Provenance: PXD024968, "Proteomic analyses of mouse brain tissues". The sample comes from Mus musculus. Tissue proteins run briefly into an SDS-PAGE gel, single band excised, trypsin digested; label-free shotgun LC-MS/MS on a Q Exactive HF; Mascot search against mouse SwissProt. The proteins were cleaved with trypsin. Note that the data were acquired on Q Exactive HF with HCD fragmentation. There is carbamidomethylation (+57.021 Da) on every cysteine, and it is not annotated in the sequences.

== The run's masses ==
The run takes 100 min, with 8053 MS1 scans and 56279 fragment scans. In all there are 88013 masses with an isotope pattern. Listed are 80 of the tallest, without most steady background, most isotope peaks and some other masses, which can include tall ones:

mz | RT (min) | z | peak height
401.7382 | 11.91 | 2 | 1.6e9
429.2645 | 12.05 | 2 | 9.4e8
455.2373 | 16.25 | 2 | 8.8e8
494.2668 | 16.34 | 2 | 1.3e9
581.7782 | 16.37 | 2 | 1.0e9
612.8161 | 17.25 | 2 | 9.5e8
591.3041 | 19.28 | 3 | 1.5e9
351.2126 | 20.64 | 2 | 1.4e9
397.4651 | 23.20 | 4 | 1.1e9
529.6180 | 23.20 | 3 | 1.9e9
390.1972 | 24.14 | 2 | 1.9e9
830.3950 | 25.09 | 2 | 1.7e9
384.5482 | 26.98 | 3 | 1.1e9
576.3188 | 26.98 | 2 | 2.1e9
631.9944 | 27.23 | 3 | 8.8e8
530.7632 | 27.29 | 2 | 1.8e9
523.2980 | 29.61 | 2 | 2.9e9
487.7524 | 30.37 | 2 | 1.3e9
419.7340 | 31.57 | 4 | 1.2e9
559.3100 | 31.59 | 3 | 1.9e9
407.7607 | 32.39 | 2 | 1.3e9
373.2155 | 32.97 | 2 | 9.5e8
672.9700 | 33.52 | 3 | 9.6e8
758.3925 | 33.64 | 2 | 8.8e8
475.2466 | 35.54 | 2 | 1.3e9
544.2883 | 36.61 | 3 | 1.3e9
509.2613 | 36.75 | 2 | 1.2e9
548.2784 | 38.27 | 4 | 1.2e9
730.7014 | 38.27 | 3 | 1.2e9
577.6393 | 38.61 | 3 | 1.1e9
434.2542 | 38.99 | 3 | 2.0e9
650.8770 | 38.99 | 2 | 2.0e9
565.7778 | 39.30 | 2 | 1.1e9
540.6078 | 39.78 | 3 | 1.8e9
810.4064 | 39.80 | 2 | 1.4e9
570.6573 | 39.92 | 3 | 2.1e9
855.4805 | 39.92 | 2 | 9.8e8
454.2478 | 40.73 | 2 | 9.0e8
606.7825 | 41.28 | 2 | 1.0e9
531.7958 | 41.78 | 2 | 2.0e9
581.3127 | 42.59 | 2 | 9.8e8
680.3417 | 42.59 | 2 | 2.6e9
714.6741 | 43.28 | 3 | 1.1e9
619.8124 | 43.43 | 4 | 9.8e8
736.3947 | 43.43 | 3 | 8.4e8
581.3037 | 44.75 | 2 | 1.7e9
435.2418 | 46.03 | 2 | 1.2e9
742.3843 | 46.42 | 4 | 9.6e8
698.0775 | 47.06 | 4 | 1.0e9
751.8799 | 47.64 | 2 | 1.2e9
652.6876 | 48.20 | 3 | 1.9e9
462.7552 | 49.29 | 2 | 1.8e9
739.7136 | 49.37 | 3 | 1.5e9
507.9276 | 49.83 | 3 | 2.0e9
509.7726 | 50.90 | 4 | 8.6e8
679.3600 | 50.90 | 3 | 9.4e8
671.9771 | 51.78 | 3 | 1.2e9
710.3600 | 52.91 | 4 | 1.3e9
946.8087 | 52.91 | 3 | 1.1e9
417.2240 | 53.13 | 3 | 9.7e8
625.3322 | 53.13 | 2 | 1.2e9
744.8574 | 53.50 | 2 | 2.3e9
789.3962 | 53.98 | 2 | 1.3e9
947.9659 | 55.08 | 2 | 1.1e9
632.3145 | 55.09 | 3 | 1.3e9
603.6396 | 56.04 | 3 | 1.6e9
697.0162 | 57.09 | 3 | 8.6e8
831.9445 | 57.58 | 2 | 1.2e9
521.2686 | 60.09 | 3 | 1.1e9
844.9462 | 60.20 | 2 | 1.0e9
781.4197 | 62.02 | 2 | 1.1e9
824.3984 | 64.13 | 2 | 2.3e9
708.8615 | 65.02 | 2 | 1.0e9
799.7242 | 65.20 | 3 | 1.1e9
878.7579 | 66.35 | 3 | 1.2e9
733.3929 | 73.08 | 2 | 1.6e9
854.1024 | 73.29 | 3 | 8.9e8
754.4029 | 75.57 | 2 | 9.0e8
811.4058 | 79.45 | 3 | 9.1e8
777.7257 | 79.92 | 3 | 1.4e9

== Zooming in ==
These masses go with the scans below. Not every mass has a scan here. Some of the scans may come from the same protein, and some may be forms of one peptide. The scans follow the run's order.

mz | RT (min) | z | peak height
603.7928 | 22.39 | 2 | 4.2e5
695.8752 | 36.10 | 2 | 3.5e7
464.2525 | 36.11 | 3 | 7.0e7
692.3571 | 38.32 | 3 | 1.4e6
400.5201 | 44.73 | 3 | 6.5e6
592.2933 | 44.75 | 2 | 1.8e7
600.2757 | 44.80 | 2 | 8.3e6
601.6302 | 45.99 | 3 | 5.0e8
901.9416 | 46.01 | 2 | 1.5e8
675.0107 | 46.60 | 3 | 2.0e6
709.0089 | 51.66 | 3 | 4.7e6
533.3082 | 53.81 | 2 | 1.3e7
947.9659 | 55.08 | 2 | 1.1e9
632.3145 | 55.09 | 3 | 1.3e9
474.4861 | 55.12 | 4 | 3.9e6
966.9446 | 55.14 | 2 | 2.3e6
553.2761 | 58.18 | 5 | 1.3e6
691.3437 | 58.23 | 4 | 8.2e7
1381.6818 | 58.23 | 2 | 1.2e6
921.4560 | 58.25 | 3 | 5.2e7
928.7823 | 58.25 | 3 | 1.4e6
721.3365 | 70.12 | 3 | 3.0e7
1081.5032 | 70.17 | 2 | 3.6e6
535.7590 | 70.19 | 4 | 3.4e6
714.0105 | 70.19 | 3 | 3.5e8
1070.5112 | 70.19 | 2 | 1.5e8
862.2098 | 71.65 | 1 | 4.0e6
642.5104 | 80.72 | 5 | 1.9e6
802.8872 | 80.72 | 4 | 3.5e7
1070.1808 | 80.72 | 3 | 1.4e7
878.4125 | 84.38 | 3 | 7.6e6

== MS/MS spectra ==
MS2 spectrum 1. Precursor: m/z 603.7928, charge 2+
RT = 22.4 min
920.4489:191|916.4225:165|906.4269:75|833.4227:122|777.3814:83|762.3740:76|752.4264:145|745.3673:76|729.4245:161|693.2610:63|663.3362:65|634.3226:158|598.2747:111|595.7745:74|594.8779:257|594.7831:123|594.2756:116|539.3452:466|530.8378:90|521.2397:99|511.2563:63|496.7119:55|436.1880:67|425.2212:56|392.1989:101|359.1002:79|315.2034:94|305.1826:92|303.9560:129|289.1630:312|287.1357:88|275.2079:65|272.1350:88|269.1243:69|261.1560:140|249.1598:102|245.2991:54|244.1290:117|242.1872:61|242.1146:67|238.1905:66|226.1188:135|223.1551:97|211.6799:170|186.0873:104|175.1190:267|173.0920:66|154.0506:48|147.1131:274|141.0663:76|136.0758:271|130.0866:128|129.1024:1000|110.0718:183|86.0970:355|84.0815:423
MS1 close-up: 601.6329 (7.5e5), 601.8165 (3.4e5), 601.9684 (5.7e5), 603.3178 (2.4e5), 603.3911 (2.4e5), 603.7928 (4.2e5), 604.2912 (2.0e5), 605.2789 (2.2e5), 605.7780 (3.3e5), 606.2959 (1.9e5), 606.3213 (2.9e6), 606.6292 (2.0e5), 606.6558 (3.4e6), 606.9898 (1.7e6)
Marked peaks:
147.1131 → y1
261.1560 → y2
392.1989 → y3
521.2397 → y4
634.3226 → y5
762.3740 → y6
833.4227 → y7
920.4489 → y8
511.2563 → y9++
186.0873 → b3
287.1357 → b4
129.1024 → y1-H2O
130.0866 → y1-NH3
244.1290 → y2-NH3
269.1243 → b4-H2O
594.7831 → parent-H2O++
84.0815 → immonium K-NH3
86.0970 → immonium L/I
Rank 1: GGATSAQIEMNK
Match probability: 0.99
Close rivals: none found
Protein: Myosin-4 (Myh4, Q5SX39) (or a close relative)

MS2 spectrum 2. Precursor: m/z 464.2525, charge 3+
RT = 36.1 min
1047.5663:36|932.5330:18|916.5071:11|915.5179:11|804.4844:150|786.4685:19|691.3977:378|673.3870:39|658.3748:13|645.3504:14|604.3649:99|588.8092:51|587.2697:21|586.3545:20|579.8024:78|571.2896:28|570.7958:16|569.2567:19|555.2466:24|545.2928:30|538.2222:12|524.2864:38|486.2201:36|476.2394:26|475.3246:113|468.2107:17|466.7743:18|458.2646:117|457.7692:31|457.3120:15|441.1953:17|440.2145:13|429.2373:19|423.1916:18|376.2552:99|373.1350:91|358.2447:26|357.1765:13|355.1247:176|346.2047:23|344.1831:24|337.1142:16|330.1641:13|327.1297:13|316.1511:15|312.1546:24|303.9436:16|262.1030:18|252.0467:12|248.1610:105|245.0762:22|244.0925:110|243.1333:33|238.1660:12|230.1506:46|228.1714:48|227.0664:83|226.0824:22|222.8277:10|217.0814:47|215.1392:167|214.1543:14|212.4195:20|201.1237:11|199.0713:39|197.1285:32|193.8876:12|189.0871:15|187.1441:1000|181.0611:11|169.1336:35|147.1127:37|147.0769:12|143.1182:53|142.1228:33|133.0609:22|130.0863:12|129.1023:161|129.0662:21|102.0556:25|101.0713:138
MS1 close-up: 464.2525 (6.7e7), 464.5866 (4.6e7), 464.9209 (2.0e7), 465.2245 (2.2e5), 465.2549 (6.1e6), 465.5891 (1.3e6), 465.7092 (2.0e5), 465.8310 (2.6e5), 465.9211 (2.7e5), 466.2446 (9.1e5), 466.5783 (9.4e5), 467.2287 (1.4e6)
Marked peaks:
147.1127 → y1
248.1610 → y2
376.2552 → y3
475.3246 → y4
238.1660 → y4++
604.3649 → y5
691.3977 → y6
346.2047 → y6++
804.4844 → y7
932.5330 → y8
466.7743 → y8++
1047.5663 → y9
524.2864 → y9++
588.8092 → y10++
645.3504 → y11++
215.1392 → b2
344.1831 → b3
587.2697 → b5
129.1023 → y1-H2O
130.0863 → y1-NH3
230.1506 → y2-H2O
358.2447 → y3-H2O
457.3120 → y4-H2O
586.3545 → y5-H2O
673.3870 → y6-H2O
786.4685 → y7-H2O
915.5179 → y8-NH3
457.7692 → y8-H2O++
458.2646 → y8-NH3++
579.8024 → y10-H2O++
197.1285 → b2-H2O
441.1953 → b4-H2O
569.2567 → b5-H2O
187.1441 → a2
189.0871 → internal SE-CO
199.0713 → internal SE-H2O
201.1237 → internal LS
217.0814 → internal SE
227.0664 → internal ED-H2O
228.1714 → internal VK
243.1333 → internal LE
244.0925 → internal DQ
245.0762 → internal ED
312.1546 → internal LSE-H2O
316.1511 → internal SEV
330.1641 → internal LSE
355.1247 → internal EDQ-H2O
357.1765 → internal DQL
373.1350 → internal EDQ
429.2373 → internal LSEV
486.2201 → internal LEDQ
101.0713 → immonium Q
102.0556 → immonium E
Rank 1: TLEDQLSEVKTK
Match probability: 0.99
Close rivals: none found
Protein: Myosin-4 (Myh4, Q5SX39)

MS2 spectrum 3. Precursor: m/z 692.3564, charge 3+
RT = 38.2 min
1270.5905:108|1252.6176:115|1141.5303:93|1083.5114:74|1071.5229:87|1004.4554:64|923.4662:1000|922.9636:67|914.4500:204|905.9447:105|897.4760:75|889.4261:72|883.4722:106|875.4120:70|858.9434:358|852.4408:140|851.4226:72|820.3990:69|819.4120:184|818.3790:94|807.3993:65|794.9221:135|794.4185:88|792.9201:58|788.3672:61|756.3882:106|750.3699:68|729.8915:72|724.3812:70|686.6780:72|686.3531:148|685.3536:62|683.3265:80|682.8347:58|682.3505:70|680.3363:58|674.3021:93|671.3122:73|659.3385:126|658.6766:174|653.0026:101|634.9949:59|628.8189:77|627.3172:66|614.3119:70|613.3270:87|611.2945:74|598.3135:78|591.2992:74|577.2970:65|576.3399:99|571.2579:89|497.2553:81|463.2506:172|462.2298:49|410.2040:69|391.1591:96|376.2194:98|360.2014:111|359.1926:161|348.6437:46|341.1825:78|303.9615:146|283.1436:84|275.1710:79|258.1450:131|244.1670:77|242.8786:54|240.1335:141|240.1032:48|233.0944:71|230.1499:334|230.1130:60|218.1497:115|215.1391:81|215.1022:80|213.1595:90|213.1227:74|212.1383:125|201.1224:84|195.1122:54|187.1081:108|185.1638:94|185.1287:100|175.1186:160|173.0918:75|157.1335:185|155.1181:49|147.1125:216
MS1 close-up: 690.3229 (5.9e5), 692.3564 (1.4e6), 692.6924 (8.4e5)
Marked peaks:
147.1125 → y1
275.1710 → y2
376.2194 → y3
463.2506 → y4
576.3399 → y5
819.4120 → y7
729.8915 → y12++
794.4185 → y13++
858.9434 → y14++
923.4662 → y15++
658.6766 → y16+++
230.1499 → b2
359.1926 → b3
750.3699 → b12++
258.1450 → y2-NH3
914.4500 → y15-H2O++
212.1383 → b2-H2O
213.1227 → b2-NH3
341.1825 → b3-H2O
686.3531 → parent-H2O+++
686.6780 → parent-NH3+++
794.9221 → y13++ isotope
Rank 1: TKEEEQ[+0.9840]QRLINELSTQK
Match probability: 0.45
Close rivals: TKEEEQQ[+0.9840]RLINELSTQK, 0.40; TKEEEQQRLIN[+0.9840]ELSTQK, 0.10
Protein: Myosin-4 (Myh4, Q5SX39)

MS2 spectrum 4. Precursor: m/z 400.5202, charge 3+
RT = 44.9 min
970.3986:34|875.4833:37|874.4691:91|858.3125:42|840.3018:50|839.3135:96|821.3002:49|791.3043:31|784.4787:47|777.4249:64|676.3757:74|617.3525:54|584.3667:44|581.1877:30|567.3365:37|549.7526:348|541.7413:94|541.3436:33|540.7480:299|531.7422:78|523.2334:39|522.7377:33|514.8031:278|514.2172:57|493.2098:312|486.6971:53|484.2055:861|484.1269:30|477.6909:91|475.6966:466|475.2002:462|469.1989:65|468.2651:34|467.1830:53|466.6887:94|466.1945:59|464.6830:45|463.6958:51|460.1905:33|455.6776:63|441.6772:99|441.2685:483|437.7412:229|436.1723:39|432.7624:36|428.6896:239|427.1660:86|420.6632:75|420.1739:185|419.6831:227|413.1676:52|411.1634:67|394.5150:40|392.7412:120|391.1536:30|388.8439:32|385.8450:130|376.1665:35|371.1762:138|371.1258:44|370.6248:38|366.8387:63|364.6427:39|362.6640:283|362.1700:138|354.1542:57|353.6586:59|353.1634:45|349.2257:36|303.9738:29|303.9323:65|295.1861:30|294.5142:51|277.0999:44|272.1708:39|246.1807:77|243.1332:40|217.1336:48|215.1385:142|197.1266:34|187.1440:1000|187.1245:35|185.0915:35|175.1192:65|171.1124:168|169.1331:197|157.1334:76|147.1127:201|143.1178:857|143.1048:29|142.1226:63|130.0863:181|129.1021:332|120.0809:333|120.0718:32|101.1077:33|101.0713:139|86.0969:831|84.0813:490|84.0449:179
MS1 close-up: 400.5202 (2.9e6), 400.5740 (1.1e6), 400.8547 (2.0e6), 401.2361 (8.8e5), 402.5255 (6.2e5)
Relative to scan 2, the neutral mass is about 191.20 Da lighter. Recurring here: that scan's b2 and y1. Shifted by that mass, divided by the ion's charge: that scan's y5 to 413.1676 (y3 here), y8++ to 371.1762 (y6++ here), y9++ to 428.6896 (y7++ here), y10++ to 493.2098 (y8++ here), y11++ to 549.7526 (y9++ here).
Marked peaks:
147.1127 → y1
246.1807 → y2
413.1676 → y3
371.1762 → y6++
428.6896 → y7++
493.2098 → y8++
549.7526 → y9++
366.8387 → y9+++
215.1385 → b2
129.1021 → y1-H2O
130.0863 → y1-NH3
362.1700 → y6-H2O++
362.6640 → y6-NH3++
419.6831 → y7-H2O++
420.1739 → y7-NH3++
484.2055 → y8-H2O++
540.7480 → y9-H2O++
197.1266 → b2-H2O
187.1440 → a2
394.5150 → parent-H2O+++
243.1332 → internal LE
467.1830 → internal LSE[+37.9469]V
84.0449 → immonium E-H2O
84.0813 → immonium K-NH3
86.0969 → immonium L/I
101.0713 → immonium Q
101.1077 → immonium K
Rank 1: TLEDQLSEVK and a calcium ion in place of two protons (+37.947 Da), position not fixed by the fragments
Match probability: 0.90
Close rivals: none found
Protein: Myosin-4 (Myh4, Q5SX39)

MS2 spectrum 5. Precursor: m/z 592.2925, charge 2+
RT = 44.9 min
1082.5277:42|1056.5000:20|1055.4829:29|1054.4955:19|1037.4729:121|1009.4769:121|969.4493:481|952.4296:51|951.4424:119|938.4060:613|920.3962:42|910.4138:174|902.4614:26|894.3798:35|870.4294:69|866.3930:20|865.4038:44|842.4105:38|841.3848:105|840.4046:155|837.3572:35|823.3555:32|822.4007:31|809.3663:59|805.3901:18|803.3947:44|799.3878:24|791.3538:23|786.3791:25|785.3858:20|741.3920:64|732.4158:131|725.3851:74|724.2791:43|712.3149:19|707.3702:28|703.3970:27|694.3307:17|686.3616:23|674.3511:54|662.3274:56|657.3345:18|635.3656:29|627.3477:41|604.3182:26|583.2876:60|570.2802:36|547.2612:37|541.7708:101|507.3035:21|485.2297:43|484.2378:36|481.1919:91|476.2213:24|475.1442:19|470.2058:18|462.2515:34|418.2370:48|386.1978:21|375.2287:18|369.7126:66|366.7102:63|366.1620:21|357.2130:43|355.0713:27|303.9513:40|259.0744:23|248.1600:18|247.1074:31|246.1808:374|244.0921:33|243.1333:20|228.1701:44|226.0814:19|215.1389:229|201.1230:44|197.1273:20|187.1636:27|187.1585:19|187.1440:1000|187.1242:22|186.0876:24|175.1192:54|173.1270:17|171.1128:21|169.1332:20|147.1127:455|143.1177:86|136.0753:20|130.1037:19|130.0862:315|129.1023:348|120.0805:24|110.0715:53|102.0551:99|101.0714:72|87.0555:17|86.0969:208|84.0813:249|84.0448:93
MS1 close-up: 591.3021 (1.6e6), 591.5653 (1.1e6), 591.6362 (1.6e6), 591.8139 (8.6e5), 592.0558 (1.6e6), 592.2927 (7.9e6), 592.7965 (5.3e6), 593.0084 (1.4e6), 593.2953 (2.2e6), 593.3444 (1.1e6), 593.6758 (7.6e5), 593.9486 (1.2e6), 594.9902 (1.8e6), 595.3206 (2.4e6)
Compared with scan 4, this peptide measures about 15.97 Da lighter. Shared peaks include scan 4's b2, y1 and y2. Moved by the same mass, divided by the ion's charge: that scan's y8++ to 485.2297, y9++ to 541.7708.
Marked peaks:
147.1127 → y1
246.1808 → y2
375.2287 → y3
462.2515 → y4
703.3970 → y6
969.4493 → y8
485.2297 → y8++
1082.5277 → y9
541.7708 → y9++
215.1389 → b2
366.1620 → b3
481.1919 → b4
809.3663 → b7
938.4060 → b8
1037.4729 → b9
129.1023 → y1-H2O
130.0862 → y1-NH3
228.1701 → y2-H2O
357.2130 → y3-H2O
686.3616 → y6-NH3
951.4424 → y8-H2O
952.4296 → y8-NH3
476.2213 → y8-H2O++
197.1273 → b2-H2O
791.3538 → b7-H2O
920.3962 → b8-H2O
187.1440 → a2
910.4138 → a8
1009.4769 → a9
583.2876 → parent-H2O++
173.1270 → internal LS-CO
201.1230 → internal LS
244.0921 → internal DQ
84.0448 → immonium E-H2O
84.0813 → immonium K-NH3
86.0969 → immonium L/I
101.0714 → immonium Q
102.0551 → immonium E
130.1037 → y1-H2O isotope
Rank 1: TLEDQLSEVK + a sodium ion in place of a proton (+21.982 Da) (site open)
Match probability: 0.90
Close rivals: none found
Protein: Myosin-4 (Myh4, Q5SX39)

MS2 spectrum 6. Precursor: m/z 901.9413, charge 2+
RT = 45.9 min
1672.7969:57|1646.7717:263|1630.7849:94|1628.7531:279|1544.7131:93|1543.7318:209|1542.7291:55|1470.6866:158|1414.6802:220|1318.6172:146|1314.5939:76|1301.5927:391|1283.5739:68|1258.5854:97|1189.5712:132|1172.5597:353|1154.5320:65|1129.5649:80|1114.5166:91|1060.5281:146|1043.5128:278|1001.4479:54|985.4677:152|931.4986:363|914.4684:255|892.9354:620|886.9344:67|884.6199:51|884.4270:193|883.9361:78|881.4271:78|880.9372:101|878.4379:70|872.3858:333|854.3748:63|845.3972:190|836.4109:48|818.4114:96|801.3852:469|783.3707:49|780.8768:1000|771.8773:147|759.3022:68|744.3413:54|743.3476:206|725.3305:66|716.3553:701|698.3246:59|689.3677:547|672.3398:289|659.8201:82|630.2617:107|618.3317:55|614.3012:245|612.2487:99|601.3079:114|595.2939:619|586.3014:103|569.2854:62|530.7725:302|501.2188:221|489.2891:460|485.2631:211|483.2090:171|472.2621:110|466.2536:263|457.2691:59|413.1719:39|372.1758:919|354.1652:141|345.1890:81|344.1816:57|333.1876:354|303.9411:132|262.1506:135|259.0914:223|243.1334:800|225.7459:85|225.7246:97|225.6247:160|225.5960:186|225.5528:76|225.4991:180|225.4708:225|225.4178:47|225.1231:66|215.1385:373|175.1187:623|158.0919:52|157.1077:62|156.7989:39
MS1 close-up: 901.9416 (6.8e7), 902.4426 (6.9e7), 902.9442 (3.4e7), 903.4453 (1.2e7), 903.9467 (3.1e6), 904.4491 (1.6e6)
Marked peaks:
175.1187 → y1
262.1506 → y2
333.1876 → y3
489.2891 → y4
618.3317 → y5
689.3677 → y6
818.4114 → y7
931.4986 → y8
466.2536 → y8++
1060.5281 → y9
530.7725 → y9++
1189.5712 → y10
595.2939 → y10++
1318.6172 → y11
659.8201 → y11++
716.3553 → y12++
780.8768 → y13++
845.3972 → y14++
243.1334 → b2
372.1758 → b3
485.2631 → b4
614.3012 → b5
743.3476 → b6
872.3858 → b7
985.4677 → b8
1114.5166 → b9
1314.5939 → b11
1470.6866 → b12
1628.7531 → b14
157.1077 → y1-H2O
158.0919 → y1-NH3
472.2621 → y4-NH3
601.3079 → y5-NH3
672.3398 → y6-NH3
801.3852 → y7-NH3
914.4684 → y8-NH3
1043.5128 → y9-NH3
1172.5597 → y10-NH3
1301.5927 → y11-NH3
1414.6802 → y12-NH3
1542.7291 → y13-H2O
1543.7318 → y13-NH3
771.8773 → y13-H2O++
225.1231 → b2-H2O
354.1652 → b3-H2O
725.3305 → b6-H2O
854.3748 → b7-H2O
215.1385 → a2
344.1816 → a3
892.9354 → parent-H2O++
259.0914 → internal EE
501.2188 → internal EELE
Rank 1: IEELEEEIEAERASR
Match probability: 0.99
Close rivals: none found
Protein: Myosin-4 (Myh4, Q5SX39) (or a close relative)

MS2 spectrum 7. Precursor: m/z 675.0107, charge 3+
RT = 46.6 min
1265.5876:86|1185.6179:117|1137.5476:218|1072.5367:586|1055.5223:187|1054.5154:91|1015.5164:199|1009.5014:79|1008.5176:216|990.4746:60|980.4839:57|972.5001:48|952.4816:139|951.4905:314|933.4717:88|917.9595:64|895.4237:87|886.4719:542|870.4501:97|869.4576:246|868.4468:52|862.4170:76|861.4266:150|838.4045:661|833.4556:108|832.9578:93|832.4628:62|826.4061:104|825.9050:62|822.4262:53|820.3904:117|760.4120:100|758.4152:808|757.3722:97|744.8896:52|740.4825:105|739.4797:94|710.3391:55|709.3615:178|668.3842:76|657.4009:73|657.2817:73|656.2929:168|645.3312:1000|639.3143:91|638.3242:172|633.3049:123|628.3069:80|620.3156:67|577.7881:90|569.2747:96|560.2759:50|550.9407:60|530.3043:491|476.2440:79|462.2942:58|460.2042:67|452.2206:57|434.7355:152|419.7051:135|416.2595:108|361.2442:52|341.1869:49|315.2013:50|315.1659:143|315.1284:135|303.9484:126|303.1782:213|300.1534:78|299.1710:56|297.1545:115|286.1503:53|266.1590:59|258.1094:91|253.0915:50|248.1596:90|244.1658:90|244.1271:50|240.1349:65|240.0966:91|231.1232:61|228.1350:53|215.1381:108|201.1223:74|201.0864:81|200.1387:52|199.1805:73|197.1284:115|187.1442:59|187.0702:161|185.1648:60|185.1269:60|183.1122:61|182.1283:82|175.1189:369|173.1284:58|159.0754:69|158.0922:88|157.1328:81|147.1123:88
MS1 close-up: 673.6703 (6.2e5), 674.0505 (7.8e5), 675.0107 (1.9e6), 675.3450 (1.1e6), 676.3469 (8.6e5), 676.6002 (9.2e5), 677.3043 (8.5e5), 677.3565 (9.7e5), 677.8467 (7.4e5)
Marked peaks:
175.1189 → y1
303.1782 → y2
416.2595 → y3
530.3043 → y4
645.3312 → y5
758.4152 → y6
886.4719 → y7
1015.5164 → y8
1072.5367 → y9
1185.6179 → y10
266.1590 → b2
452.2206 → b4
638.3242 → b6
709.3615 → b7
838.4045 → b8
419.7051 → b8++
951.4905 → b9
476.2440 → b9++
1008.5176 → b10
1137.5476 → b11
569.2747 → b11++
633.3049 → b12++
158.0922 → y1-NH3
286.1503 → y2-NH3
628.3069 → y5-NH3
869.4576 → y7-NH3
434.7355 → y7-H2O++
1054.5154 → y9-H2O
1055.5223 → y9-NH3
620.3156 → b6-H2O
820.3904 → b8-H2O
933.4717 → b9-H2O
560.2759 → b11-H2O++
159.0754 → internal AD-CO
187.0702 → internal AD
200.1387 → internal NL-CO
201.0864 → internal AE
228.1350 → internal NL
240.0966 → internal EQ-H2O
258.1094 → internal EQ
300.1534 → internal VAE
315.1284 → internal GEQ
Rank 1: KHADSVAELGEQIDNLQR
Match probability: 0.99
Close rivals: none found
Protein: Myosin-4 (Myh4, Q5SX39) (or a close relative)

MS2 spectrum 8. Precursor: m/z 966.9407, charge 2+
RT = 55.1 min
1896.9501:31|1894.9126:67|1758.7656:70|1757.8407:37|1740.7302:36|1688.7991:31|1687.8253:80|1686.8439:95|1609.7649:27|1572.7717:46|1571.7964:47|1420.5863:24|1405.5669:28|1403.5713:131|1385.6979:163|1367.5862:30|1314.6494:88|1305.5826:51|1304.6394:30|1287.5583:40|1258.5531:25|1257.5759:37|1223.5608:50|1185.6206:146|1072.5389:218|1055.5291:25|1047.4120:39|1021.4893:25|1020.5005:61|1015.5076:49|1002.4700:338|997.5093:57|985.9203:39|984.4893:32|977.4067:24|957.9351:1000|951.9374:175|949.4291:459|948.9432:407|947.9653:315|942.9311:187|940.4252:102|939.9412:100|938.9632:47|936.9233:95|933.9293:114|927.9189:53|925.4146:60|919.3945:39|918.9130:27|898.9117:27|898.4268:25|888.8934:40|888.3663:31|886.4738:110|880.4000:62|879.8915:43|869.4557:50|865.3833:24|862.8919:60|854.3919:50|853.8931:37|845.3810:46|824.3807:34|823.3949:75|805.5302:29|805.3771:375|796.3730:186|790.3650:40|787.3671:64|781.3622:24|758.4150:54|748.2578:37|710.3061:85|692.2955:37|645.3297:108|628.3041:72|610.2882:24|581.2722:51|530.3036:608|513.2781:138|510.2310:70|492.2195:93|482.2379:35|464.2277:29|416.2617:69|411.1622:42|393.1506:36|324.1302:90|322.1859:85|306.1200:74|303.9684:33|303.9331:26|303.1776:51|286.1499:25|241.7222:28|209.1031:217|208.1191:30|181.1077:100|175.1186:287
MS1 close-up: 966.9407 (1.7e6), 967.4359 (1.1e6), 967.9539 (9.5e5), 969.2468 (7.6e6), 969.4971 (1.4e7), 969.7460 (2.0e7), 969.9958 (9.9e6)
Against scan 7, this peptide measures about 90.14 Da lighter. Recurring here: that scan's y3, y4, y5, y6, y7, y8, y9 and y10. Moved by the same mass: that scan's b8 to 748.2578 (b7 here), b11 to 1047.4120 (b10 here).
Marked peaks:
175.1186 → y1
303.1776 → y2
416.2617 → y3
530.3036 → y4
645.3297 → y5
758.4150 → y6
886.4738 → y7
1015.5076 → y8
1072.5389 → y9
1185.6206 → y10
805.3771 → y14++
862.8919 → y15++
209.1031 → b2
324.1302 → b3
411.1622 → b4
510.2310 → b5
581.2722 → b6
748.2578 → b7
1047.4120 → b10
1403.5713 → b13
1758.7656 → b16
879.8915 → b16++
286.1499 → y2-NH3
513.2781 → y4-NH3
628.3041 → y5-NH3
869.4557 → y7-NH3
997.5093 → y8-H2O
796.3730 → y14-H2O++
853.8931 → y15-H2O++
306.1200 → b3-H2O
393.1506 → b4-H2O
492.2195 → b5-H2O
181.1077 → a2
482.2379 → a5
957.9351 → parent-H2O++
854.3919 → y15-H2O++ isotope
880.4000 → b16++ isotope
Rank 1: HADSVAELGEQIDNLQR, carrying a calcium ion in place of two protons (+37.947 Da) at an undetermined site
Match probability: 0.90
Close rivals: none found
Protein: Myosin-4 (Myh4, Q5SX39) (or a close relative)

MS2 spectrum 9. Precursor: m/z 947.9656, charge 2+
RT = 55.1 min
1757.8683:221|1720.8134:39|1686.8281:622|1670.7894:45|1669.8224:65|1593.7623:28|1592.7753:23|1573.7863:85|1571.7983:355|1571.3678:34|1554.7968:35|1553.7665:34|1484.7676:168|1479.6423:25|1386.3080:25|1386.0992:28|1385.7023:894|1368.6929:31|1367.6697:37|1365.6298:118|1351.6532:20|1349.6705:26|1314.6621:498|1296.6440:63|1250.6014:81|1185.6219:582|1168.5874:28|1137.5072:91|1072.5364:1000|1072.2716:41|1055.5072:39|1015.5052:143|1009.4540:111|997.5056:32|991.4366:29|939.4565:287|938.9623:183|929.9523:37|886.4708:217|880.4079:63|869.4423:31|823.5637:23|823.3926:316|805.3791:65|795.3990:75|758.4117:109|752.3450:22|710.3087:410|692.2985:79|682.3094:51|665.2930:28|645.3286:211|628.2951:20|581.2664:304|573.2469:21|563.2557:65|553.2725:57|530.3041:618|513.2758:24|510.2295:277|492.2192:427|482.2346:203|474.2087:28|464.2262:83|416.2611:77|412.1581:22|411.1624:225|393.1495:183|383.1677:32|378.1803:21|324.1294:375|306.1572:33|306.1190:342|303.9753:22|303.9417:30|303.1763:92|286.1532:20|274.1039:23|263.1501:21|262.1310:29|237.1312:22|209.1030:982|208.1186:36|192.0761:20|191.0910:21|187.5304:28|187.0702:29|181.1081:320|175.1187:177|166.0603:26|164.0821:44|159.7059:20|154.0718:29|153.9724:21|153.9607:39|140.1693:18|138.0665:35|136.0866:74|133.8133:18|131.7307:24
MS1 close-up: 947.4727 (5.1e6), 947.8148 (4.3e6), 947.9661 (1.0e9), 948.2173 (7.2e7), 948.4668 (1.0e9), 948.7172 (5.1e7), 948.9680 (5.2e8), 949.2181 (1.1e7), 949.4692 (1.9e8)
Relative to scan 8, the neutral mass is about 37.95 Da lighter. Recurring here: scan 8's y3, y4, y5, y6, y7, y8, y9 and y10. Moved by the same mass: scan 8's b7 to 710.3087, b10 to 1009.4540, b13 to 1365.6298, b16 to 1720.8134.
Marked peaks:
175.1187 → y1
303.1763 → y2
416.2611 → y3
530.3041 → y4
645.3286 → y5
758.4117 → y6
886.4708 → y7
1015.5052 → y8
1072.5364 → y9
1185.6219 → y10
1314.6621 → y11
1385.7023 → y12
1484.7676 → y13
1571.7983 → y14
1686.8281 → y15
1757.8683 → y16
209.1030 → b2
324.1294 → b3
411.1624 → b4
510.2295 → b5
581.2664 → b6
710.3087 → b7
823.3926 → b8
880.4079 → b9
1009.4540 → b10
1137.5072 → b11
1250.6014 → b12
1365.6298 → b13
1720.8134 → b16
286.1532 → y2-NH3
513.2758 → y4-NH3
869.4423 → y7-NH3
997.5056 → y8-H2O
1055.5072 → y9-NH3
1168.5874 → y10-NH3
1296.6440 → y11-H2O
191.0910 → b2-H2O
306.1190 → b3-H2O
393.1495 → b4-H2O
492.2192 → b5-H2O
563.2557 → b6-H2O
692.2985 → b7-H2O
805.3791 → b8-H2O
991.4366 → b10-H2O
181.1081 → a2
383.1677 → a4
482.2346 → a5
553.2725 → a6
682.3094 → a7
795.3990 → a8
938.9623 → parent-H2O++
939.4565 → parent-NH3++
187.0702 → internal AD
274.1039 → internal ADS
Rank 1: HADSVAELGEQIDNLQR
Match probability: 0.99
Close rivals: none found
Protein: Myosin-4 (Myh4, Q5SX39) (or a close relative)

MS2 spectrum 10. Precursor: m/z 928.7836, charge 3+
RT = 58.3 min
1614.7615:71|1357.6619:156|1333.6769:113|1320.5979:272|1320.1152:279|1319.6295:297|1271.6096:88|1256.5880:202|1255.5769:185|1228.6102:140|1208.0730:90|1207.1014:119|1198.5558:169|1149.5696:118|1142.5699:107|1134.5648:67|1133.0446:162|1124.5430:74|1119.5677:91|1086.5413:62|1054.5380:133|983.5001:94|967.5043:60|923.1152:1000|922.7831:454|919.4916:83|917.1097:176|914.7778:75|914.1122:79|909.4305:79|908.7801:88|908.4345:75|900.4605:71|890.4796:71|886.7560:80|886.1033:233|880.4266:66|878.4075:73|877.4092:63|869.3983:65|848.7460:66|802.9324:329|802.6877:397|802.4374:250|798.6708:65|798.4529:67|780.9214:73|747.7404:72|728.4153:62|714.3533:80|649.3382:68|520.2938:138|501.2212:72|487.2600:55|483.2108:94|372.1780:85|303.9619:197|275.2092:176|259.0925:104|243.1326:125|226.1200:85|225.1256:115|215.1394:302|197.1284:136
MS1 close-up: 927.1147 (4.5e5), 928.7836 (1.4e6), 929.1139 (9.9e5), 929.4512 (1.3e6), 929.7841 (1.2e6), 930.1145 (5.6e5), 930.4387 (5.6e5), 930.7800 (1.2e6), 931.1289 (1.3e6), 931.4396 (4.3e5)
Marked peaks: nothing assigned
Rank 1: unidentified

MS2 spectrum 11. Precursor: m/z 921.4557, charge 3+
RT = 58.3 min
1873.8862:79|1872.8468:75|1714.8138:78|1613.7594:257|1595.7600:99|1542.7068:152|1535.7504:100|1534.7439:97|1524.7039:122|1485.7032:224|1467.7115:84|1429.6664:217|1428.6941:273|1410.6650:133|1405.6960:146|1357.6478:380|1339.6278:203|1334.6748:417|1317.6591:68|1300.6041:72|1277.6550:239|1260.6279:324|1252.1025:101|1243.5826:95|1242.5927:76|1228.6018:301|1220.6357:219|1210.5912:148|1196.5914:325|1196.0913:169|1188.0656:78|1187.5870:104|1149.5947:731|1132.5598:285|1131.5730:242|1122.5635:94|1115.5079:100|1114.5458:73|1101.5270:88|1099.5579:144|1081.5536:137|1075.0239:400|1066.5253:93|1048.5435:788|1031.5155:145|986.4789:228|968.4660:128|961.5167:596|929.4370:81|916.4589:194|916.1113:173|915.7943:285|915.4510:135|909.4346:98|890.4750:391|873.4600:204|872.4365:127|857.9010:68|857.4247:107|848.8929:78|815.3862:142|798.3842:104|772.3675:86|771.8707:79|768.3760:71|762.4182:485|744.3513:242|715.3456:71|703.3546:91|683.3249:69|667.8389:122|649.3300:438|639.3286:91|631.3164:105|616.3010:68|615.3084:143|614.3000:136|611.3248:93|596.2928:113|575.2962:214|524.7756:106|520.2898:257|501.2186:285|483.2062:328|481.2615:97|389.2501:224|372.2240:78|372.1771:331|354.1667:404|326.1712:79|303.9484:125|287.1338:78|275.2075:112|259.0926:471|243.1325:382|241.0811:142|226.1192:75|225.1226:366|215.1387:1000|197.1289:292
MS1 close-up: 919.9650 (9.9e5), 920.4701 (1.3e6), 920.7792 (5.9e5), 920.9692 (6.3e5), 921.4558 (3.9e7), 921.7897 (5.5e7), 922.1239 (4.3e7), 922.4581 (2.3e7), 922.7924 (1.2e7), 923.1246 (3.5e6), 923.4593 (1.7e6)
Marked peaks:
275.2075 → y2
389.2501 → y3
520.2898 → y4
649.3300 → y5
762.4182 → y6
890.4750 → y7
961.5167 → y8
481.2615 → y8++
1048.5435 → y9
524.7756 → y9++
1149.5947 → y10
575.2962 → y10++
1220.6357 → y11
1277.6550 → y12
639.3286 → y12++
1334.6748 → y13
667.8389 → y13++
1405.6960 → y14
703.3546 → y14++
1534.7439 → y15
1031.5155 → y19++
1075.0239 → y20++
1131.5730 → y21++
1196.0913 → y22++
1260.6279 → y23++
243.1325 → b2
372.1771 → b3
501.2186 → b4
614.3000 → b5
986.4789 → b8
1099.5579 → b9
1228.6018 → b10
1357.6478 → b11
1428.6941 → b12
1485.7032 → b13
1542.7068 → b14
771.8707 → b14++
1613.7594 → b15
1714.8138 → b16
857.9010 → b16++
1872.8468 → b18
372.2240 → y3-NH3
631.3164 → y5-H2O
873.4600 → y7-NH3
1132.5598 → y10-NH3
1317.6591 → y13-NH3
1066.5253 → y20-NH3++
1122.5635 → y21-H2O++
1187.5870 → y22-NH3++
1252.1025 → y23-NH3++
225.1226 → b2-H2O
354.1667 → b3-H2O
483.2062 → b4-H2O
596.2928 → b5-H2O
683.3249 → b6-H2O
968.4660 → b8-H2O
1081.5536 → b9-H2O
1210.5912 → b10-H2O
1339.6278 → b11-H2O
1410.6650 → b12-H2O
1467.7115 → b13-H2O
1524.7039 → b14-H2O
1595.7600 → b15-H2O
798.3842 → b15-H2O++
848.8929 → b16-H2O++
215.1387 → a2
915.4510 → parent-H2O+++
915.7943 → parent-NH3+++
241.0811 → internal EE-H2O
259.0926 → internal EE
287.1338 → internal SAQ
772.3675 → b14++ isotope
1196.5914 → y22++ isotope
1535.7504 → y15 isotope
Rank 1: ELEEISERLEEAGGATSAQIEMNKK
Match probability: 0.99
Close rivals: none found
Protein: Myosin-4 (Myh4, Q5SX39) (or a close relative)

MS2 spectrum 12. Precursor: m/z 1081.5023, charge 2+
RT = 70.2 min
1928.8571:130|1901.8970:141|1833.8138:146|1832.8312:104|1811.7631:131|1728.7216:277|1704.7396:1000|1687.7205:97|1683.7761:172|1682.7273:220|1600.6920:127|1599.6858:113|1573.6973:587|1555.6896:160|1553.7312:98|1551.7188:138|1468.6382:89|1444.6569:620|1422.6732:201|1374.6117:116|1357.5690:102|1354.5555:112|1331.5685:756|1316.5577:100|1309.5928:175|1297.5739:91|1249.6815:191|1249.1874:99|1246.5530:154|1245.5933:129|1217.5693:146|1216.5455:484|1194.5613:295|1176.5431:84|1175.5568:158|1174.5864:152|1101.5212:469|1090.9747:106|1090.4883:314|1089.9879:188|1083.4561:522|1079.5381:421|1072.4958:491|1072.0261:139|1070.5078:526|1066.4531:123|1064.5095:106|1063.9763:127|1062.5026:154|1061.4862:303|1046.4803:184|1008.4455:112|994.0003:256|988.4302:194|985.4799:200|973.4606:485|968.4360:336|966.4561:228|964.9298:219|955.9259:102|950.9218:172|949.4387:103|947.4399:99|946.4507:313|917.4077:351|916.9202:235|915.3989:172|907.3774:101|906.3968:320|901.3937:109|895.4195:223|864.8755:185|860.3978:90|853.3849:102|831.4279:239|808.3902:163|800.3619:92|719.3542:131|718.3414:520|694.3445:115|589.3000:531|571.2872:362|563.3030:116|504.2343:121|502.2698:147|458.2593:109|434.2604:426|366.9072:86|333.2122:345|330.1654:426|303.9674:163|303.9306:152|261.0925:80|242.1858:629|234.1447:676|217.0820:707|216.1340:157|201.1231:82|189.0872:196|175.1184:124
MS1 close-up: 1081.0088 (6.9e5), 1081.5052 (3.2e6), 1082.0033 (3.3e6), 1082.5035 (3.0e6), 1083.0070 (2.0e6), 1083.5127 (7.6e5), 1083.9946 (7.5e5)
Marked peaks: nothing assigned
Rank 1: no peptide assigned

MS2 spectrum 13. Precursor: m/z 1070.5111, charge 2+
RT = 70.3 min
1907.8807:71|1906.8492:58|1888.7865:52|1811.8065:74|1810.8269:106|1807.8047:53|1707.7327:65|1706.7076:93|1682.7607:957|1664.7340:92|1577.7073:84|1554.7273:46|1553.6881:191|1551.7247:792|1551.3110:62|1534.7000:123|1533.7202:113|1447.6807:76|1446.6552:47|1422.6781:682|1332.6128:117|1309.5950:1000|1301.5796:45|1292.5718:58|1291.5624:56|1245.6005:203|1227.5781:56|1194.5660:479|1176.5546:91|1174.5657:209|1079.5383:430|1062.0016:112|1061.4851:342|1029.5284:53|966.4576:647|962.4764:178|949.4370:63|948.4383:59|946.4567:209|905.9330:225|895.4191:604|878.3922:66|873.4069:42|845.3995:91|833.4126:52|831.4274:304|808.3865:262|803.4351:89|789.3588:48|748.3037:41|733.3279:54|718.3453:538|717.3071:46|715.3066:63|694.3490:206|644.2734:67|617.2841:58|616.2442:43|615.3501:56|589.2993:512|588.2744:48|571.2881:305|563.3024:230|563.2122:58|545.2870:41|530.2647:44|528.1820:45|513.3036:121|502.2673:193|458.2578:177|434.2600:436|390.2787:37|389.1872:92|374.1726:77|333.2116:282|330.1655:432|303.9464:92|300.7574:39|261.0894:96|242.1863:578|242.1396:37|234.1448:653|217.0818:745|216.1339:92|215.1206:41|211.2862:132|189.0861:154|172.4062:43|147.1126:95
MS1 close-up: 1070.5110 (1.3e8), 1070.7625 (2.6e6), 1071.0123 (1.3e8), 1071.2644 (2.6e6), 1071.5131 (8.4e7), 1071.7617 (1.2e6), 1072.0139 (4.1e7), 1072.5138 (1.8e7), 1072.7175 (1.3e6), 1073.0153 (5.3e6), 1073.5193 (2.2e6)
Marked peaks:
147.1126 → y1
234.1448 → y2
333.2116 → y3
434.2600 → y4
563.3024 → y5
694.3490 → y6
808.3865 → y7
895.4191 → y8
966.4576 → y9
1079.5383 → y10
1194.5660 → y11
1309.5950 → y12
1422.6781 → y13
1551.7247 → y14
1682.7607 → y15
905.9330 → y16++
962.4764 → y17++
217.0818 → b2
330.1655 → b3
458.2578 → b4
589.2993 → b5
718.3453 → b6
831.4274 → b7
946.4567 → b8
1061.4851 → b9
1174.5657 → b10
1245.6005 → b11
1577.7073 → b14
789.3588 → b14++
1807.8047 → b16
216.1339 → y2-H2O
545.2870 → y5-H2O
878.3922 → y8-NH3
948.4383 → y9-H2O
949.4370 → y9-NH3
1176.5546 → y11-H2O
1292.5718 → y12-NH3
1533.7202 → y14-H2O
1534.7000 → y14-NH3
1664.7340 → y15-H2O
571.2881 → b5-H2O
1227.5781 → b11-H2O
189.0861 → a2
803.4351 → a7
1062.0016 → parent-NH3++
242.1863 → internal LK
261.0894 → internal ME
374.1726 → internal MEI
389.1872 → internal KME
502.2673 → internal ELKM
Rank 1: SELKMEIDDLASNMETVSK
Match probability: 0.99
Close rivals: none found
Protein: Myosin-4 (Myh4, Q5SX39)

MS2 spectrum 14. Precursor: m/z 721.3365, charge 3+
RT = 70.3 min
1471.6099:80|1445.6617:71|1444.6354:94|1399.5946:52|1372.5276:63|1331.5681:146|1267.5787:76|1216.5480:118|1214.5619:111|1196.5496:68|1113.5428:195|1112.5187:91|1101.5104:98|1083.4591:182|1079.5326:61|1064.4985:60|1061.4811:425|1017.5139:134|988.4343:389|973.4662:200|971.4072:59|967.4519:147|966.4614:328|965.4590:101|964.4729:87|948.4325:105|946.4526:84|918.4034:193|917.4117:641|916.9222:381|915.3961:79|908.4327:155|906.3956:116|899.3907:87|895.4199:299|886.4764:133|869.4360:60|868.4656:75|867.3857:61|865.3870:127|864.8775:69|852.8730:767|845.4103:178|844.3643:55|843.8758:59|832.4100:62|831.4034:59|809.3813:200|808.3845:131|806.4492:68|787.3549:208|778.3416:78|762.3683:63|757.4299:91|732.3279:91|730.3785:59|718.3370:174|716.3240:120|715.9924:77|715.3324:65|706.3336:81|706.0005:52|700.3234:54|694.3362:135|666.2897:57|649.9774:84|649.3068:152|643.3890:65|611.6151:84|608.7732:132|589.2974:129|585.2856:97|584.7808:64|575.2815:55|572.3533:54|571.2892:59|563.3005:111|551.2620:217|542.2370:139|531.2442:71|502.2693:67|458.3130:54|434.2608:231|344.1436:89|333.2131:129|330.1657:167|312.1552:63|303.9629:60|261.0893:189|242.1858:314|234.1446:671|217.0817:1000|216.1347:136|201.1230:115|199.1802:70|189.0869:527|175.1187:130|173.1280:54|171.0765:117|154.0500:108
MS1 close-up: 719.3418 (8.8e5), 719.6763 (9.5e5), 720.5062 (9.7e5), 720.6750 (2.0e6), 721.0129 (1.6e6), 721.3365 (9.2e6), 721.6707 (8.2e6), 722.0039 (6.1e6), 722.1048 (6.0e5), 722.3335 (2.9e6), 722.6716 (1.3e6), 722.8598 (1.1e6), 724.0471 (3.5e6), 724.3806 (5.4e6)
Against scan 13, the neutral mass is about 21.98 Da heavier. Recurring here: that scan's y3, y4, y5, y6, y7, y8, y9 and y10. Moved by the same mass: scan 13's b9 to 1083.4591, b10 to 1196.5496, b11 to 1267.5787, y11 to 1216.5480, y12 to 1331.5681.
Marked peaks:
234.1446 → y2
333.2131 → y3
434.2608 → y4
563.3005 → y5
694.3362 → y6
808.3845 → y7
895.4199 → y8
966.4614 → y9
1079.5326 → y10
1216.5480 → y11
608.7732 → y11++
1331.5681 → y12
666.2897 → y12++
1444.6354 → y13
787.3549 → y14++
852.8730 → y15++
916.9222 → y16++
611.6151 → y16+++
973.4662 → y17++
649.3068 → y17+++
217.0817 → b2
330.1657 → b3
589.2974 → b5
718.3370 → b6
946.4526 → b8
1083.4591 → b9
542.2370 → b9++
1196.5496 → b10
1267.5787 → b11
864.8775 → b15++
915.3961 → b16++
216.1347 → y2-H2O
948.4325 → y9-H2O
778.3416 → y14-H2O++
843.8758 → y15-H2O++
844.3643 → y15-NH3++
964.4729 → y17-H2O++
312.1552 → b3-H2O
571.2892 → b5-H2O
700.3234 → b6-H2O
906.3956 → b16-H2O++
189.0869 → a2
715.3324 → parent-H2O+++
173.1280 → internal TV-CO
201.1230 → internal TV
242.1858 → internal LK
261.0893 → internal ME
502.2693 → internal ELKM
865.3870 → b15++ isotope
Rank 1: SELKMEIDDLASNMETVSK and a sodium ion in place of a proton (+21.982 Da), position not fixed by the fragments
Match probability: 0.90
Close rivals: none found
Protein: Myosin-4 (Myh4, Q5SX39)

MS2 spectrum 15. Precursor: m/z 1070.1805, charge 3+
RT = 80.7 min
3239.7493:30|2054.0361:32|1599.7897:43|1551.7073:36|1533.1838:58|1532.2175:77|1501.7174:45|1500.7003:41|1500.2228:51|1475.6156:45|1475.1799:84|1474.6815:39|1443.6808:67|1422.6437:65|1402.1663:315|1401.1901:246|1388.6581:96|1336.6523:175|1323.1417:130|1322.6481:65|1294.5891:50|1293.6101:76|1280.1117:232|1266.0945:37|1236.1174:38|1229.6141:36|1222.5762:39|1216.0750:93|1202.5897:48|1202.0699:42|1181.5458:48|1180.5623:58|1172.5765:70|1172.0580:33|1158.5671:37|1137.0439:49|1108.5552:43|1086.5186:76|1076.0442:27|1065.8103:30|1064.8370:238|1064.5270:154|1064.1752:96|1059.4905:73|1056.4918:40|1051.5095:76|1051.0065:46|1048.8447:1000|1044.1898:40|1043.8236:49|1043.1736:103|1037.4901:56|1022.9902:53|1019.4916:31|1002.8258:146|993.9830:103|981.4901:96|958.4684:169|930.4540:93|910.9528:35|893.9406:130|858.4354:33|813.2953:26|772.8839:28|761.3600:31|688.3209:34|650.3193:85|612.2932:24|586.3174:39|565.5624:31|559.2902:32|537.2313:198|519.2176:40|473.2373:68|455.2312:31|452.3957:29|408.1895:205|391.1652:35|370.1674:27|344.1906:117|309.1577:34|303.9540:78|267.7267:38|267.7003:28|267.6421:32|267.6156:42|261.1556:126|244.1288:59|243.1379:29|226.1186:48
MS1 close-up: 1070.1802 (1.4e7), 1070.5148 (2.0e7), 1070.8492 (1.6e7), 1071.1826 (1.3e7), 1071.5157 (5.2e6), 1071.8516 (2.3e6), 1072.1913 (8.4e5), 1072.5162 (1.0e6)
Marked peaks:
261.1556 → y2
408.1895 → y3
537.2313 → y4
650.3193 → y5
1037.4901 → y9
1222.5762 → y12
1293.6101 → y13
1422.6437 → y14
1551.7073 → y15
910.9528 → y17++
1002.8258 → y27+++
559.2902 → b5
688.3209 → b6
930.4540 → b8
1059.4905 → b9
1172.5765 → b10
1388.6581 → b12
772.8839 → b13++
893.9406 → b15++
958.4684 → b16++
993.9830 → b17++
1051.0065 → b19++
1086.5186 → b20++
1137.0439 → b21++
1180.5623 → b22++
1216.0750 → b23++
1280.1117 → b24++
1336.6523 → b25++
1401.1901 → b26++
1474.6815 → b27++
244.1288 → y2-NH3
344.1906 → y3-CH4SO
391.1652 → y3-NH3
473.2373 → y4-CH4SO
519.2176 → y4-H2O
586.3174 → y5-CH4SO
761.3600 → y6-NH3
1019.4916 → y9-H2O
1158.5671 → y12-CH4SO
1229.6141 → y13-CH4SO
1172.0580 → b22-NH3++
1048.8447 → parent-CH4SO+++
1064.1752 → parent-H2O+++
1051.5095 → b19++ isotope
1475.1799 → b27++ isotope
Rank 1: SDLSRELEEISERLEEAGGATSAQIEM[+15.9949]NK
Match probability: 0.99
Close rivals: none found
Protein: Myosin-4 (Myh4, Q5SX39) (or a close relative)

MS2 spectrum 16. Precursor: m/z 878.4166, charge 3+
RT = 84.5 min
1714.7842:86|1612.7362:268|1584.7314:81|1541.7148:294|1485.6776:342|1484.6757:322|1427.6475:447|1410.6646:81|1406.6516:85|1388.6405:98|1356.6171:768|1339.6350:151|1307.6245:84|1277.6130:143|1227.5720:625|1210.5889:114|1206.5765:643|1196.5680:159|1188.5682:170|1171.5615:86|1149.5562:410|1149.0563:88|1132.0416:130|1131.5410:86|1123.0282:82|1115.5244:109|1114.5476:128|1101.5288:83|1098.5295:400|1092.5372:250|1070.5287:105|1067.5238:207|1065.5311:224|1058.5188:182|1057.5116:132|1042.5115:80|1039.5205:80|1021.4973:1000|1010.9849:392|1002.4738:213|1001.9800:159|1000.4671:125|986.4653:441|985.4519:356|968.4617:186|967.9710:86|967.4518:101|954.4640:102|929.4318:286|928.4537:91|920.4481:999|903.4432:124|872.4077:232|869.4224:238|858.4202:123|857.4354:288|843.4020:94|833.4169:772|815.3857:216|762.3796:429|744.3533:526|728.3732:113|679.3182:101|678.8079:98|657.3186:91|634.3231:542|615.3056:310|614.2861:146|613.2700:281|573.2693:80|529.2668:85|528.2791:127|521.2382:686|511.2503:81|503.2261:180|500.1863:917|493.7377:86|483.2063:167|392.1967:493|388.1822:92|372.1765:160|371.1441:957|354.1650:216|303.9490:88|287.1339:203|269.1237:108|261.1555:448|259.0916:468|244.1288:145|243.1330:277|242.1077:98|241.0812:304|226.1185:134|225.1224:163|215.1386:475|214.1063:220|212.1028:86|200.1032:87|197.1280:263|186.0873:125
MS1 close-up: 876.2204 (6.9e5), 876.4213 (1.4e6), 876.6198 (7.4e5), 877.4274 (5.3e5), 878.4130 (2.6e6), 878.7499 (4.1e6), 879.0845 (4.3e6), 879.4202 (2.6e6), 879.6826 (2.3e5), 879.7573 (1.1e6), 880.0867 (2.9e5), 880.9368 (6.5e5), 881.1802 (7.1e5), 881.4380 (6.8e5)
Marked peaks: nothing assigned
Rank 1: not identified

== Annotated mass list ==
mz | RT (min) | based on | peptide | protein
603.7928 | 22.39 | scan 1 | GGATSAQIEMNK | Myh4 (or a close relative)
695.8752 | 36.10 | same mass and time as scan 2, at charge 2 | TLEDQLSEVKTK | Myh4
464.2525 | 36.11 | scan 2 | TLEDQLSEVKTK | Myh4
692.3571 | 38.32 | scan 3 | TKEEEQ[+0.9840]QRLINELSTQK (site uncertain) | Myh4
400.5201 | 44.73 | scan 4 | TLEDQLSEVK, carrying a calcium ion in place of two protons (+37.947 Da) at an undetermined site | Myh4
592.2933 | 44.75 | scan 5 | TLEDQLSEVK + a sodium ion in place of a proton (+21.982 Da) (site open) | Myh4
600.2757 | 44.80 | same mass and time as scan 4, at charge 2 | TLEDQLSEVK with a calcium ion in place of two protons (+37.947 Da) (unlocalised) | Myh4
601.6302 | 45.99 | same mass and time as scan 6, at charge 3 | IEELEEEIEAERASR | Myh4 (or a close relative)
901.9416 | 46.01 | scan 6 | IEELEEEIEAERASR | Myh4 (or a close relative)
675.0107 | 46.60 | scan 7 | KHADSVAELGEQIDNLQR | Myh4 (or a close relative)
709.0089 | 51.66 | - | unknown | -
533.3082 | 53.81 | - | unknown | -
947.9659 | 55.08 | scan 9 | HADSVAELGEQIDNLQR | Myh4 (or a close relative)
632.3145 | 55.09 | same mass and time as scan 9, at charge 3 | HADSVAELGEQIDNLQR | Myh4 (or a close relative)
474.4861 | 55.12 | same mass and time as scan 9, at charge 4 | HADSVAELGEQIDNLQR | Myh4 (or a close relative)
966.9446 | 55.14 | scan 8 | HADSVAELGEQIDNLQR + a calcium ion in place of two protons (+37.947 Da) (site open) | Myh4 (or a close relative)
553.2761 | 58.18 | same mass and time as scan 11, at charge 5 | ELEEISERLEEAGGATSAQIEMNKK | Myh4 (or a close relative)
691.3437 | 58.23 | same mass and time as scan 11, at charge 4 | ELEEISERLEEAGGATSAQIEMNKK | Myh4 (or a close relative)
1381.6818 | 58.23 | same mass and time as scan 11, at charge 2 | ELEEISERLEEAGGATSAQIEMNKK | Myh4 (or a close relative)
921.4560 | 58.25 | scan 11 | ELEEISERLEEAGGATSAQIEMNKK | Myh4 (or a close relative)
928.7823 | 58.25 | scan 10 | unknown | -
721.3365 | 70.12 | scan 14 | SELKMEIDDLASNMETVSK, carrying a sodium ion in place of a proton (+21.982 Da) at an undetermined site | Myh4
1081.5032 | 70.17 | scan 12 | unknown | -
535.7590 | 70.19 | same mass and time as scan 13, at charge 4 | SELKMEIDDLASNMETVSK | Myh4
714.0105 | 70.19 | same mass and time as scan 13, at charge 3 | SELKMEIDDLASNMETVSK | Myh4
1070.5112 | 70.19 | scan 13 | SELKMEIDDLASNMETVSK | Myh4
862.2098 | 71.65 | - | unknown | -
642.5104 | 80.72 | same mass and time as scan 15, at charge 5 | SDLSRELEEISERLEEAGGATSAQIEM[+15.9949]NK | Myh4 (or a close relative)
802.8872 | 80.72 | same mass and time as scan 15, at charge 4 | SDLSRELEEISERLEEAGGATSAQIEM[+15.9949]NK | Myh4 (or a close relative)
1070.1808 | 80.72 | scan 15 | SDLSRELEEISERLEEAGGATSAQIEM[+15.9949]NK | Myh4 (or a close relative)
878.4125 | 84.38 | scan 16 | unknown | -

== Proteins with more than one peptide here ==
- Scans 1, 2, 3, 4, 5, 6, 7, 8, 9, 11, 13, 14 and 15: 10 peptides of Myosin-4 (Myh4, Q5SX39). These scans cover residues 1119-1133, 1141-1170, 1199-1216, 1226-1244 and 1255-1281 of its 1939 residues. 6 of the peptides could also come from a close relative.